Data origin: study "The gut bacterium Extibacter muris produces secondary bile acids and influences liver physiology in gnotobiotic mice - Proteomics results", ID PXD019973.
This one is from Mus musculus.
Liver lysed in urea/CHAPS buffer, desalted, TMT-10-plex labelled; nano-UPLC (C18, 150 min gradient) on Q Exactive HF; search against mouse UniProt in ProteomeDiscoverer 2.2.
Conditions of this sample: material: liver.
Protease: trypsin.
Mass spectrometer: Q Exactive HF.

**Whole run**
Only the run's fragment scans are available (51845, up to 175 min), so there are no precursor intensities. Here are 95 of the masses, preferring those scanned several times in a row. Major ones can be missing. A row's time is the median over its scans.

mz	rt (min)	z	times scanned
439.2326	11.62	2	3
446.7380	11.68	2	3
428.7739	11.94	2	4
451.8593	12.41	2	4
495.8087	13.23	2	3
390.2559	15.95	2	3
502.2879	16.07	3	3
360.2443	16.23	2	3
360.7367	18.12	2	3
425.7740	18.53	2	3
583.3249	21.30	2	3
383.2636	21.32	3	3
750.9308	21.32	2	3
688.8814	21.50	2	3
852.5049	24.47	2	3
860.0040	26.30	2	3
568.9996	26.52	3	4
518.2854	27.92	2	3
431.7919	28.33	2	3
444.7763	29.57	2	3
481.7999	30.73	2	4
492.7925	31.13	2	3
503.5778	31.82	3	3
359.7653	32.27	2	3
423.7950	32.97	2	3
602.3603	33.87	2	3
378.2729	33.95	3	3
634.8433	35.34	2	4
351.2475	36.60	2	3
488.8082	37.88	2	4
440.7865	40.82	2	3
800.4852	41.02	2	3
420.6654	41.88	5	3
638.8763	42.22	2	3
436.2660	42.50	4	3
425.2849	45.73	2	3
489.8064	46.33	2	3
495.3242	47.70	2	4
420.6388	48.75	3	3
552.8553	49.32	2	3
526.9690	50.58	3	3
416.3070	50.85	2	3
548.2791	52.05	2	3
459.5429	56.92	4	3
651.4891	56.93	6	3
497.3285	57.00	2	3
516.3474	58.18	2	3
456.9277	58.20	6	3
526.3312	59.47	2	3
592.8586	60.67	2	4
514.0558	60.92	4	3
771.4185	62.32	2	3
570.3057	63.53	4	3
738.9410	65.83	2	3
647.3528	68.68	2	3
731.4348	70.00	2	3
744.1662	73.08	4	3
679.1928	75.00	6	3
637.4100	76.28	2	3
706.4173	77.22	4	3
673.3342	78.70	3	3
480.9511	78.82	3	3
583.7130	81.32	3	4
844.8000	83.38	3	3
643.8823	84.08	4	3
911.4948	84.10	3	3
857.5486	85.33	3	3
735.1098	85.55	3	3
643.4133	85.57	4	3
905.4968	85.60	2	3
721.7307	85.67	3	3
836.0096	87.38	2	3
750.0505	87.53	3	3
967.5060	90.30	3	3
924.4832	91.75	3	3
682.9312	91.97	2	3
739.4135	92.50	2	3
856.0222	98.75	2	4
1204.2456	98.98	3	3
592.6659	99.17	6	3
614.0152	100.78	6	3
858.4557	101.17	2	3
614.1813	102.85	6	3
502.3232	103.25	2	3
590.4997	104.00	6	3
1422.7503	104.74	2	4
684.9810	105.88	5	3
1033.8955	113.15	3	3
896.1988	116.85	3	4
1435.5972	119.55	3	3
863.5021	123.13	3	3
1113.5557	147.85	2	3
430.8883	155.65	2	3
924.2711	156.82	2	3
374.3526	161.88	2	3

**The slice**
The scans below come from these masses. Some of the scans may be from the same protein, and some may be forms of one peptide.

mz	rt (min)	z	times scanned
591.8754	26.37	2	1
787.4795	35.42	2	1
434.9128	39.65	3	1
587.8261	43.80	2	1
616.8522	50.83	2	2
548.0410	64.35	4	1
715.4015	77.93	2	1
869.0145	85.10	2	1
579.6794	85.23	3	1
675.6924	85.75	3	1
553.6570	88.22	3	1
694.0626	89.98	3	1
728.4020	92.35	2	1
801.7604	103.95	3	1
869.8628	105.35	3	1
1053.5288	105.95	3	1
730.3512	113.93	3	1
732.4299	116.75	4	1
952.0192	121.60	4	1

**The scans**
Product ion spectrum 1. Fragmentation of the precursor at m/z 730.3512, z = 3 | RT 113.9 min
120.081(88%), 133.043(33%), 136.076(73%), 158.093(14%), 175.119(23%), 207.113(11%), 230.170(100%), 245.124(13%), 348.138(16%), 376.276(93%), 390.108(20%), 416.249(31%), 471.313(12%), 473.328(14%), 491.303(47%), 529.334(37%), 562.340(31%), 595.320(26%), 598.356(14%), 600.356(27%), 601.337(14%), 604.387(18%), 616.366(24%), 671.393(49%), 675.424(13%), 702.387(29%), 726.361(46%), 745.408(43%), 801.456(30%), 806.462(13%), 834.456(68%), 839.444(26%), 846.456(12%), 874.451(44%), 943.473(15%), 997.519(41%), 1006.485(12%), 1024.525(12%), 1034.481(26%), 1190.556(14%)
Peptide: (tmt)-WLSEEC(cam)MNAIMSFVSR
Confidence: 99%
Not ruled out: none found
Source protein: Enoyl-CoA delta isomerase 2 (Eci2, Q9WUR2)
Assigned peaks:
120.081: Imm-F
133.043: Imm-C(cam)
158.093: y1-NH3
175.119: y1
230.170: intact tag
245.124: y2-NH3
416.249: b1
529.334: b2
595.320: y5
598.356: b3-H2O
616.366: b3
726.361: y6
745.408: b4
839.444: y7
846.456: a5
874.451: b5
1006.485: a6
1024.525: y9
1034.481: b6

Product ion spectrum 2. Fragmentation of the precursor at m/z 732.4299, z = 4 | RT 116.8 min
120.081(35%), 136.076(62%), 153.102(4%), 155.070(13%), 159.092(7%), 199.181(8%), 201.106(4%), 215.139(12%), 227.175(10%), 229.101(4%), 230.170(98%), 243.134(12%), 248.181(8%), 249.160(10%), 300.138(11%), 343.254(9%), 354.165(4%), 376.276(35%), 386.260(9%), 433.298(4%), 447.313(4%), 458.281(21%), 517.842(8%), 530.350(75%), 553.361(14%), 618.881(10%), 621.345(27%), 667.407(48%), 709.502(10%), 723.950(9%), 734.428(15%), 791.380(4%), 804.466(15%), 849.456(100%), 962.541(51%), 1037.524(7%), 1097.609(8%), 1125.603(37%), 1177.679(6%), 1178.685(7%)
Peptide: (tmt)-LDYIDLYIIELPMAFK(tmt)PGK(tmt)
Confidence: 99%
Not ruled out: none found
Source protein: Aldo-keto reductase family 1 member D1 (Akr1d1, Q8VCX1)
Assigned peaks:
120.081: Imm-F
136.076: Imm-Y
199.181: internal II-CO
201.106: internal PM-CO
215.139: internal IE-CO
227.175: internal II
229.101: internal PM
230.170: intact tag
243.134: internal IE
300.138: internal PMA
343.254: b1
376.276: y1
433.298: y2
458.281: b2
517.842: y5²⁺
530.350: y3
553.361: y6²⁺
618.881: y7²⁺
621.345: b3
667.407: y8²⁺
723.950: y9²⁺
734.428: b4
804.466: internal PMAFK(tmt)
849.456: b5
962.541: b6
1097.609: a7
1125.603: b7

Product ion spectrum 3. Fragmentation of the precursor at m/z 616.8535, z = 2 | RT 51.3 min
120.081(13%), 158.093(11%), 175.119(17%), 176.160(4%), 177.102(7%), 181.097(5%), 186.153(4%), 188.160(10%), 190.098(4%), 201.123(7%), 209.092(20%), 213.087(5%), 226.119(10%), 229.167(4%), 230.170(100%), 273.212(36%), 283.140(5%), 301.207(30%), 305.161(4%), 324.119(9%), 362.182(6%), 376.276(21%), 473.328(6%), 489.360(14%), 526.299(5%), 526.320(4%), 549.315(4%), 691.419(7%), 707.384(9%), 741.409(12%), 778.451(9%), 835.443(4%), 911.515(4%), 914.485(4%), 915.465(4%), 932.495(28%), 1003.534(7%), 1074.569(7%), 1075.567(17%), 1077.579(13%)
Peptide: (tmt)-ASWDAPK(tmt)
Confidence: 90%
Not ruled out: none found
Source protein: Envelope protein (A0A0A0U6W1)
Assigned peaks:
230.170: intact tag
273.212: a1
301.207: b1
376.276: y1
473.328: y2
914.485: y6-H2O
915.465: y6-NH3
932.495: y6

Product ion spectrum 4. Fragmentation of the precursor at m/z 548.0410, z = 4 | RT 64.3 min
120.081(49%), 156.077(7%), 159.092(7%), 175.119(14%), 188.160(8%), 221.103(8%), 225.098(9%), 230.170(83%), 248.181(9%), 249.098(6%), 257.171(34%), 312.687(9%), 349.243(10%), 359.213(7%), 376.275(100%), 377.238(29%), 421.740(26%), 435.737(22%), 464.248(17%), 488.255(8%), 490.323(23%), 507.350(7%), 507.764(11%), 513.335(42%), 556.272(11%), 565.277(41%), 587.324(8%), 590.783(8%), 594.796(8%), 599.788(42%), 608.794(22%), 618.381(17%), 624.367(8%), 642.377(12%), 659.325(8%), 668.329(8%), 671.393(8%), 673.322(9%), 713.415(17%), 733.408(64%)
Peptide: (tmt)-FLQDHGSDSFLAEHK(tmt)
Confidence: 99%
Not ruled out: none found
Source protein: Peptidyl-prolyl cis-trans isomerase FKBP3 (Fkbp3, Q62446)
Assigned peaks:
120.081: Imm-F
230.170: intact tag
257.171: y2²⁺
312.687: y3-H2O²⁺
349.243: a1
376.275: y1
377.238: b1
435.737: b5²⁺
464.248: b6²⁺
490.323: b2
507.764: b7²⁺
513.335: y2
556.272: b8-H2O²⁺
565.277: b8²⁺
599.788: b9-H2O²⁺
608.794: b9²⁺
618.381: b3
624.367: y3-H2O
642.377: y3
673.322: b10-H2O²⁺
713.415: y4
733.408: b4

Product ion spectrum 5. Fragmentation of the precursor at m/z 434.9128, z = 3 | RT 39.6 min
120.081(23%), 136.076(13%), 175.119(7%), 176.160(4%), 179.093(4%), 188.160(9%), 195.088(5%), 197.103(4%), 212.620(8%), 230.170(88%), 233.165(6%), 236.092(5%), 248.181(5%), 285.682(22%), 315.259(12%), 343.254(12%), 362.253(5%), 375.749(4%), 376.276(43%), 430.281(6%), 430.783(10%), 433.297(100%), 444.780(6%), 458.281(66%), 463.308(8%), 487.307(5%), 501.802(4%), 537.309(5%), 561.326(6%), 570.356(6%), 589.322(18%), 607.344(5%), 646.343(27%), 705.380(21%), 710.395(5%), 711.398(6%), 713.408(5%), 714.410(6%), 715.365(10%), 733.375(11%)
Peptide: (tmt)-IDMGSHGK(tmt)
Confidence: 99%
Not ruled out: none found
Source protein: ERBB receptor feedback inhibitor 1 (Errfi1, Q99JZ7)
Assigned peaks:
195.088: internal HG
230.170: intact tag
285.682: y3²⁺
315.259: a1
343.254: b1
376.276: y1
430.281: a2
433.297: y2
458.281: b2
561.326: a3
570.356: y3
589.322: b3
646.343: b4
705.380: a5
714.410: y5
715.365: b5-H2O
733.375: b5

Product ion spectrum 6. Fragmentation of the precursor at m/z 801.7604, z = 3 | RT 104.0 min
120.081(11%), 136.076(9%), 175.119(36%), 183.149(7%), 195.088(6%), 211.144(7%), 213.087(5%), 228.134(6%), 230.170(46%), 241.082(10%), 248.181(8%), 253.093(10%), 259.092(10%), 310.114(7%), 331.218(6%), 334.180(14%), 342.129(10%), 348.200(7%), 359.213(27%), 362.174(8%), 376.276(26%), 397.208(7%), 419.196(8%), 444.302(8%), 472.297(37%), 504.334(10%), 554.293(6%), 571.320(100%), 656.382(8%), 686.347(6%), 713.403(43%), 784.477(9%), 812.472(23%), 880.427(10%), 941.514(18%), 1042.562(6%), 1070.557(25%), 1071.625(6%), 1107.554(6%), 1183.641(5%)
Peptide: (tmt)-ELPSGVEELLNLGHDPLADR
Confidence: 99%
Not ruled out: none found
Source protein: Major vault protein (Mvp, Q9EQK5)
Assigned peaks:
175.119: y1
183.149: internal LP-CO
195.088: internal GH
211.144: internal LP
213.087: internal DP
228.134: internal LN
230.170: intact tag
241.082: internal EE-H2O
253.093: internal HD
259.092: internal EE
310.114: internal GHD
331.218: a1
359.213: b1
397.208: internal DPLA
444.302: a2
472.297: b2
554.293: y5-NH3
571.320: y5
656.382: b4
686.347: y6
713.403: b5
784.477: a6
812.472: b6
880.427: y8
941.514: b7
1042.562: a8
1070.557: b8
1107.554: y10
1183.641: b9

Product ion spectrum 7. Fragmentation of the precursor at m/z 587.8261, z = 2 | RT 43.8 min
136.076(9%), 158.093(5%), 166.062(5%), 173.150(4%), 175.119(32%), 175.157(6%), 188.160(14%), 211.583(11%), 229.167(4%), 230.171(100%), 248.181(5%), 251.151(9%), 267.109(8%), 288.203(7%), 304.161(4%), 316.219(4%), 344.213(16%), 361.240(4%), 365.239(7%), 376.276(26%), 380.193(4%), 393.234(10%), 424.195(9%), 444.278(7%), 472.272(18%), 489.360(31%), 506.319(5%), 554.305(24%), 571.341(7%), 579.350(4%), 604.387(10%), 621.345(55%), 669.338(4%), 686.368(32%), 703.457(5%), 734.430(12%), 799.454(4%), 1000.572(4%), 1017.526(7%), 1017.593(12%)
Peptide: (tmt)-YLDIHER
Confidence: 99%
Not ruled out: none found
Source protein: Mitochondrial import inner membrane translocase subunit Tim10 (Timm10, P62073)
Assigned peaks:
136.076: Imm-Y
158.093: y1-NH3
175.119: y1
230.171: intact tag
304.161: y2
365.239: a1
380.193: internal IHE
393.234: b1
424.195: y3-NH3
506.319: b2
554.305: y4
621.345: b3
669.338: y5
734.430: b4

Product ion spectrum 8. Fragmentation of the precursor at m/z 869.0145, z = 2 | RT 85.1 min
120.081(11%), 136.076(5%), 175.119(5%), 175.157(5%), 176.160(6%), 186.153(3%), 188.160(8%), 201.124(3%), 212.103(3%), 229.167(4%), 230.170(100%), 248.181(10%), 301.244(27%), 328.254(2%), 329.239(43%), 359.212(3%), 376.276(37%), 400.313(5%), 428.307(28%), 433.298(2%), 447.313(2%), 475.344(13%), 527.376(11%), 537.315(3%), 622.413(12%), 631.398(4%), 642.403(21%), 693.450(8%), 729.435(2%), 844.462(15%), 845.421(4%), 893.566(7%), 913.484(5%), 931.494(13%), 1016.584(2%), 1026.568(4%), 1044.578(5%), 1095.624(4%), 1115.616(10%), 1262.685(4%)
Peptide: (tmt)-VVVDSDSLAFVK(tmt)
Confidence: 99%
Not ruled out: none found
Source protein: Iron-sulfur cluster assembly 2 homolog, mitochondrial (Isca2, Q9DCB8)
Assigned peaks:
120.081: Imm-F
201.124: internal SL
230.170: intact tag
301.244: a1
329.239: b1
376.276: y1
400.313: a2
428.307: b2
475.344: y2
527.376: b3
622.413: y3
642.403: b4
693.450: y4
729.435: b5
844.462: b6
893.566: y6
913.484: b7-H2O
931.494: b7
1016.584: a8
1026.568: b8-H2O
1044.578: b8
1095.624: y8
1115.616: b9
1262.685: b10

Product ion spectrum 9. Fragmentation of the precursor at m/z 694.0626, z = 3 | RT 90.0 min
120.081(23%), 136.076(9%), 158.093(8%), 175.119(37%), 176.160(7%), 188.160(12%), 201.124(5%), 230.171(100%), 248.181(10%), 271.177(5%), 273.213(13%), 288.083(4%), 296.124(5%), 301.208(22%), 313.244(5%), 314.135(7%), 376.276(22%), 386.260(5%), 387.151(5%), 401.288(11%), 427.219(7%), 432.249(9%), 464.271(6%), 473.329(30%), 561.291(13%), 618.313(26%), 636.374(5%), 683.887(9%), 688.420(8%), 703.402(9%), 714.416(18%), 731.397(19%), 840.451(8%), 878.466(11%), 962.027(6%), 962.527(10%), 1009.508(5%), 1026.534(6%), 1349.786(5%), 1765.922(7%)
Peptide: (tmt)-AMEGIFMK(tmt)PSELLR
Confidence: 99%
Not ruled out: none found
Source protein: Stromal cell-derived factor 2 (Sdf2, Q9DCT5)
Assigned peaks:
120.081: Imm-F
158.093: y1-NH3
175.119: y1
230.171: intact tag
271.177: y2-NH3
273.213: a1
296.124: internal PSE-H2O
301.208: b1
314.135: internal PSE
401.288: y3
427.219: internal PSEL
432.249: b2
561.291: b3
618.313: b4
636.374: internal FMK(tmt)
683.887: b8²⁺
703.402: a5
714.416: y6
731.397: b5
840.451: b11²⁺
878.466: b6
1009.508: b7
1349.786: y9

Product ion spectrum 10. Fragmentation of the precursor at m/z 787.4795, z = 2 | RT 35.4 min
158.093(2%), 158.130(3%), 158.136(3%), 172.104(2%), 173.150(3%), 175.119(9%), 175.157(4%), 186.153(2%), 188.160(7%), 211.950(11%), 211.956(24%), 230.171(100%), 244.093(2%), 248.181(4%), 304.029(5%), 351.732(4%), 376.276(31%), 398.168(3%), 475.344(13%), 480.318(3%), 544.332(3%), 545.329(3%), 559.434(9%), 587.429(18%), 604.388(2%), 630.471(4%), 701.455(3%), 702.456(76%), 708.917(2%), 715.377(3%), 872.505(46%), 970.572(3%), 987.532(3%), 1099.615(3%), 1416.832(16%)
Peptide: (tmt)-K(tmt)DPGNEVK(tmt)
Confidence: 99%
Not ruled out: none found
Source protein: Enoyl-CoA delta isomerase 2 (Eci2, Q9WUR2)
Assigned peaks:
230.171: intact tag
244.093: internal NE
376.276: y1
398.168: internal PGNE
475.344: y2
559.434: a1
587.429: b1
604.388: y3
702.456: b2
872.505: y6
970.572: b5
987.532: y7
1099.615: b6

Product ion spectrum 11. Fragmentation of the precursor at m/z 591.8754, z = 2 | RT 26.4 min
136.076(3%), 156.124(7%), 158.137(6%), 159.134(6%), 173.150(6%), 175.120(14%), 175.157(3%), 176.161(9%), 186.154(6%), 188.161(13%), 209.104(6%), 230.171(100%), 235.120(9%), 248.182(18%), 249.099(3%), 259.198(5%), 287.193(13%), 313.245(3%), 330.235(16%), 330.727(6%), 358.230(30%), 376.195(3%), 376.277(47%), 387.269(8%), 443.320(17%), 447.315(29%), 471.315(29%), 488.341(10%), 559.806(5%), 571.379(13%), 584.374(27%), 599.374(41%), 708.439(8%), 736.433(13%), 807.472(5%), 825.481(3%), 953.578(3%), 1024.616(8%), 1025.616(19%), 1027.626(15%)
Peptide: (tmt)-GALQHAK(tmt)
Confidence: 90%
Not ruled out: none found
Source protein: Cystathionine gamma-lyase (Cth, Q8VCN5)
Assigned peaks:
209.104: internal HA
230.171: intact tag
259.198: a1
287.193: b1
330.235: a2
358.230: b2
376.277: y1
443.320: a3
447.315: y2
471.315: b3
571.379: a4
584.374: y3
599.374: b4
708.439: a5
736.433: b5
807.472: b6

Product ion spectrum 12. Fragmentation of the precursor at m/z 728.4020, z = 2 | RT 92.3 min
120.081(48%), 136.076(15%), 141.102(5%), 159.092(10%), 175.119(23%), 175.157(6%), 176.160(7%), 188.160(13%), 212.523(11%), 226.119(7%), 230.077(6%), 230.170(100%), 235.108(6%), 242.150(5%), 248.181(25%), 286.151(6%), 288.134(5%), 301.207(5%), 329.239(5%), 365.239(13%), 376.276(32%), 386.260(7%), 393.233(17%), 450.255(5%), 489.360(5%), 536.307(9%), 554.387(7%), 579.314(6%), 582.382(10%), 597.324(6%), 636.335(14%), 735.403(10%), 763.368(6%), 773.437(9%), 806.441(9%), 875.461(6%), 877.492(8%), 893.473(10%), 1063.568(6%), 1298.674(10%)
Peptide: (tmt)-YWGVASFLQR
Confidence: 99%
Not ruled out: none found
Source protein: Retinol-binding protein 4 (Rbp4, Q00724)
Assigned peaks:
120.081: Imm-F
136.076: Imm-Y
159.092: Imm-W
175.119: y1
230.170: intact tag
286.151: y2-NH3
365.239: a1
393.233: b1
579.314: b2
636.335: b3
735.403: b4
806.441: b5
875.461: b6-H2O
877.492: y8
893.473: b6
1063.568: y9

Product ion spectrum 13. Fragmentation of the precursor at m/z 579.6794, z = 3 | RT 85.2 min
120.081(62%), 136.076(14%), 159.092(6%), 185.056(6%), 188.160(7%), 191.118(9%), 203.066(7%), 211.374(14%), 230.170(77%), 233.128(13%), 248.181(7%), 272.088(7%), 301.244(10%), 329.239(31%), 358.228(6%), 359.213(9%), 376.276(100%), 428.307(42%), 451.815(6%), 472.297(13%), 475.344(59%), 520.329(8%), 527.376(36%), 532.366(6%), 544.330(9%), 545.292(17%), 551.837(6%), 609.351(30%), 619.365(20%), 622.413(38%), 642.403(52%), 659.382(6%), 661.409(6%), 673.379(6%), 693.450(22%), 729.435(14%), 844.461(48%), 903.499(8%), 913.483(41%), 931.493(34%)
Same neutral mass as scan 8, in a different charge state and at about the same time. The peaks in common include scan 8's b4, b5, b6, b7, y1, y2, y3 and y4.
Peptide: (tmt)-VVVDSDSLAFVK(tmt)
Confidence: 99%
Not ruled out: none found
Source protein: Iron-sulfur cluster assembly 2 homolog, mitochondrial (Isca2, Q9DCB8)
Assigned peaks:
120.081: Imm-F
185.056: internal DS-H2O
203.066: internal DS
230.170: intact tag
301.244: a1
329.239: b1
376.276: y1
428.307: b2
475.344: y2
527.376: b3
622.413: y3
642.403: b4
693.450: y4
729.435: b5
844.461: b6
903.499: a7
913.483: b7-H2O
931.493: b7

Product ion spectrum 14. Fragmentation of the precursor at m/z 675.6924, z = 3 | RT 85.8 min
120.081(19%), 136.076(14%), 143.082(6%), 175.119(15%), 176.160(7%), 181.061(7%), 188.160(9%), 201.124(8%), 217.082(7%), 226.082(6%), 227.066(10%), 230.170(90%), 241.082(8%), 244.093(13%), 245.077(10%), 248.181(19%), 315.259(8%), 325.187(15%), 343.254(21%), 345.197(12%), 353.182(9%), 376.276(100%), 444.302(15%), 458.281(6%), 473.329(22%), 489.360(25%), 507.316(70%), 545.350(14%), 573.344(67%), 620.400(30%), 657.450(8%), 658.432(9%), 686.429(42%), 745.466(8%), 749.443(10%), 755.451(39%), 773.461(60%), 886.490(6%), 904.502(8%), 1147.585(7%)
Peptide: (tmt)-LTELSMQDEELMK(tmt)
Confidence: 99%
Not ruled out: none found
Source protein: Mitochondrial import inner membrane translocase subunit Tim10 (Timm10, P62073)
Assigned peaks:
201.124: internal LS
217.082: internal DE-CO
227.066: internal DE-H2O
230.170: intact tag
244.093: internal QD
245.077: internal DE
315.259: a1
343.254: b1
376.276: y1
444.302: b2
507.316: y2
545.350: a3
573.344: b3
620.400: y3
658.432: a4
686.429: b4
745.466: a5
749.443: y4
755.451: b5-H2O
773.461: b5
886.490: b6-H2O
904.502: b6
1147.585: b8

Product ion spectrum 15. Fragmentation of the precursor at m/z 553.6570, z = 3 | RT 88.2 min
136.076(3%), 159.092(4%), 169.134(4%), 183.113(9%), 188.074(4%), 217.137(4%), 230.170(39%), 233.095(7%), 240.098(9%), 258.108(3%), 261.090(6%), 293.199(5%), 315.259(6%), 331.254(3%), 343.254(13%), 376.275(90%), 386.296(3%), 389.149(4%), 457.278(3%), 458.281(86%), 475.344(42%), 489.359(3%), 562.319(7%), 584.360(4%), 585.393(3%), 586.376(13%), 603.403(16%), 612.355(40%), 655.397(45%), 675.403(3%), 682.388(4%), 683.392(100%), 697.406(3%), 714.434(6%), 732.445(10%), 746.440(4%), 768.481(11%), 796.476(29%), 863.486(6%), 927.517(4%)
Peptide: (tmt)-LDPGAIMEQVK(tmt)
Confidence: 99%
Not ruled out: none found
Source protein: Mitochondrial import inner membrane translocase subunit Tim13 (Timm13, P62075)
Assigned peaks:
230.170: intact tag
233.095: internal ME-CO
240.098: internal EQ-H2O
258.108: internal EQ
261.090: internal ME
315.259: a1
343.254: b1
376.275: y1
389.149: internal MEQ
458.281: b2
475.344: y2
584.360: a4
585.393: y3-H2O
586.376: y3-NH3
603.403: y3
612.355: b4
655.397: a5
683.392: b5
714.434: y4-H2O
732.445: y4
768.481: a6
796.476: b6
863.486: y5
927.517: b7

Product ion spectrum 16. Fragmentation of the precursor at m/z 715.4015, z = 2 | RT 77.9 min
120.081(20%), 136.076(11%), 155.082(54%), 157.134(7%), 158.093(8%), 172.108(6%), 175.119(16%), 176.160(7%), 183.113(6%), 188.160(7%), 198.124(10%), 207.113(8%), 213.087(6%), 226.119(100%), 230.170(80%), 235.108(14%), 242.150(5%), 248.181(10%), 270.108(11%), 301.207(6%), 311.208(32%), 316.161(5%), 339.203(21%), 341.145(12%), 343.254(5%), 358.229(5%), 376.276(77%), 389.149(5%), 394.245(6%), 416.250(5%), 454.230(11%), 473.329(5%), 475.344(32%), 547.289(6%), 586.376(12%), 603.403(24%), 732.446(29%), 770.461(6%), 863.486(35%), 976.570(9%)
Compared with scan 15, the neutral mass is about 229.16 Da lighter. Recurring here: scan 15's y1, y2, y3, y4 and y5. Shifted by that mass: that scan's b5 to 454.230.
Peptide: LDPGAIMEQVK(tmt)
Confidence: 99%
Not ruled out: none found
Source protein: Mitochondrial import inner membrane translocase subunit Tim13 (Timm13, P62075)
Assigned peaks:
226.119: internal PGA
230.170: intact tag
242.150: internal GAI
270.108: internal DPG
339.203: internal PGAI
341.145: internal DPGA
376.276: y1
389.149: internal MEQ
454.230: b5
475.344: y2
586.376: y3-NH3
603.403: y3
732.446: y4
863.486: y5
976.570: y6

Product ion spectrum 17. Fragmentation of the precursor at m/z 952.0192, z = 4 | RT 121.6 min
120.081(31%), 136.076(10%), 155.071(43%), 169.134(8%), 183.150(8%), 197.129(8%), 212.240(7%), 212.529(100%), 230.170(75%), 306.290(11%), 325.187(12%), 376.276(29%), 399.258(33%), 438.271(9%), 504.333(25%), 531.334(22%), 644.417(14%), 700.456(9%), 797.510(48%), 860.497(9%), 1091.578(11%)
Peptide: (tmt)-STLITDGSSPINLFN(deam)TAFGLLGLGSDGQPPVQK(tmt) via the M+1 peak
Confidence: 30%
Not ruled out: (tmt)-STLITDGSSPIN(deam)LFNTAFGLLGLGSDGQPPVQK(tmt) via the M+1 peak [30%]; (tmt)-STLITDGSSPINLFNTAFGLLGLGSDGQPPVQK(tmt) via the M+2 peak [15%]; (tmt)-STLITDGSSPINLFNTAFGLLGLGSDGQ(deam)PPVQK(tmt) via the M+1 peak [10%]
Deamidation and a 13C precursor both add about 1 Da.
Source protein: Major vault protein (Mvp, Q9EQK5)
Assigned peaks (top candidate):
120.081: Imm-F
169.134: internal PV-CO
197.129: internal PV
230.170: intact tag
325.187: internal PIN
376.276: y1
399.258: y5²⁺
438.271: internal PINL
504.333: y2
531.334: b3
644.417: b4
700.456: y4
797.510: y5
860.497: b6
1091.578: b9

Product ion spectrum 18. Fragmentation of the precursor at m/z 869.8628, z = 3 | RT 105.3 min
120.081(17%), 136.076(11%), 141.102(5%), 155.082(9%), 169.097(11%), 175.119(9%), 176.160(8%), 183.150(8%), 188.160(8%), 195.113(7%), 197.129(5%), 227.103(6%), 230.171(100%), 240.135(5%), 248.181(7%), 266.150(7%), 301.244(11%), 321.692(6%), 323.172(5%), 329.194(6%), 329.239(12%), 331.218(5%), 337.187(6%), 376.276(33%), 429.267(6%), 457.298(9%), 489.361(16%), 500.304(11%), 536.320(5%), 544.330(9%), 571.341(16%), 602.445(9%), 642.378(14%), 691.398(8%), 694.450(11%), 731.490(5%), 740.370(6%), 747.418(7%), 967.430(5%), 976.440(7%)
Peptide: (tmt)-VQSFLTSLDGEK(tmt)LELLK(tmt)
Confidence: 90%
Not ruled out: none found
Source protein: Protein Noxp20 (Fam114a1, Q9D281)
Assigned peaks:
120.081: Imm-F
230.171: intact tag
301.244: a1
329.239: b1
376.276: y1
457.298: b2
489.361: y2
544.330: b3
602.445: y3
691.398: b4
694.450: y8²⁺
731.490: y4

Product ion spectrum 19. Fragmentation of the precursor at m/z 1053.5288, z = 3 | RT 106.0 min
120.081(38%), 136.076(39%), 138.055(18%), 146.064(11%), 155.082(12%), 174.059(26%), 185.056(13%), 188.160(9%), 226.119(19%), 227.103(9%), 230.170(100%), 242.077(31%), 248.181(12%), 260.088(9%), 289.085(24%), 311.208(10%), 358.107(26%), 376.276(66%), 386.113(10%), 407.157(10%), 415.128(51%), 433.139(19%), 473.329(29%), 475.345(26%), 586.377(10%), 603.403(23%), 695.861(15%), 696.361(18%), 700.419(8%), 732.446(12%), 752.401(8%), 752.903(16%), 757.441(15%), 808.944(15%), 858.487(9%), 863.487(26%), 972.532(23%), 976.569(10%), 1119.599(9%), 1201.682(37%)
Compared with scan 15, this peptide measures about 1499.62 Da heavier. The peaks in common include that scan's y1, y2, y3, y4 and y5.
Peptide: (ac)-MDSGFGSDFGGTGGGK(tmt)LDPGAIMEQVK(tmt)
Confidence: 90%
Not ruled out: none found
Source protein: Mitochondrial import inner membrane translocase subunit Tim13 (Timm13, P62075)
Assigned peaks:
120.081: Imm-F
146.064: a1
155.082: internal PG
174.059: b1
226.119: internal PGA
230.170: intact tag
242.077: internal DSG-H2O
260.088: internal DSG
289.085: b2
358.107: b3-H2O
376.276: y1
407.157: internal DSGF
415.128: b4-H2O
433.139: b4
475.345: y2
586.377: y3-NH3
603.403: y3
732.446: y4
863.487: y5
976.569: y6
1201.682: y9

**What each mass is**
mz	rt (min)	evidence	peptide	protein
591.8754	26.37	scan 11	(tmt)-GALQHAK(tmt)	Cth
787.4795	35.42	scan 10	(tmt)-K(tmt)DPGNEVK(tmt)	Eci2
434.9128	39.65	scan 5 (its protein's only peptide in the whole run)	(tmt)-IDMGSHGK(tmt)	Errfi1 (rests on one peptide)
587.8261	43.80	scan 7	(tmt)-YLDIHER	Timm10
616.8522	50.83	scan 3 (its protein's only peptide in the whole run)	(tmt)-ASWDAPK(tmt)	Envelope protein (A0A0A0U6W1) (rests on one peptide)
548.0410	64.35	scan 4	(tmt)-FLQDHGSDSFLAEHK(tmt)	Fkbp3
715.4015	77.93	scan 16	LDPGAIMEQVK(tmt)	Timm13
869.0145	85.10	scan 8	(tmt)-VVVDSDSLAFVK(tmt)	Isca2
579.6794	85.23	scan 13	(tmt)-VVVDSDSLAFVK(tmt)	Isca2
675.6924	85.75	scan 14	(tmt)-LTELSMQDEELMK(tmt)	Timm10
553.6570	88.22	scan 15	(tmt)-LDPGAIMEQVK(tmt)	Timm13
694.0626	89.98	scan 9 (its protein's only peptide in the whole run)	(tmt)-AMEGIFMK(tmt)PSELLR	Sdf2 (rests on one peptide)
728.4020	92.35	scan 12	(tmt)-YWGVASFLQR	Rbp4
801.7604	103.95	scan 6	(tmt)-ELPSGVEELLNLGHDPLADR	Mvp
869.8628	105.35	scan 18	(tmt)-VQSFLTSLDGEK(tmt)LELLK(tmt)	Fam114a1
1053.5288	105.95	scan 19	(ac)-MDSGFGSDFGGTGGGK(tmt)LDPGAIMEQVK(tmt)	Timm13
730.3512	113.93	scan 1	(tmt)-WLSEEC(cam)MNAIMSFVSR	Eci2
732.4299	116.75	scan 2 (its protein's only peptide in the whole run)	(tmt)-LDYIDLYIIELPMAFK(tmt)PGK(tmt)	Akr1d1 (rests on one peptide)
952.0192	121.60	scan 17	(tmt)-STLITDGSSPINLFN(deam)TAFGLLGLGSDGQPPVQK(tmt) via the M+1 peak (uncertain)	Mvp

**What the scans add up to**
- Scans 1 and 10: 2 peptides of Enoyl-CoA delta isomerase 2 (Eci2, Q9WUR2). These scans cover residues 53-60 and 372-387 of its 391 residues.
- Scans 6 and 17: 2 peptides of Major vault protein (Mvp, Q9EQK5). These scans cover residues 418-437 and 829-861 of its 861 residues.
- Scans 7 and 14: 2 peptides of Mitochondrial import inner membrane translocase subunit Tim10 (Timm10, P62073). These scans cover residues 58-64 and 69-81 of its 90 residues.
- Scans 15, 16 and 19: 2 peptides of Mitochondrial import inner membrane translocase subunit Tim13 (Timm13, P62075). These scans cover residues 1-27 of its 95 residues.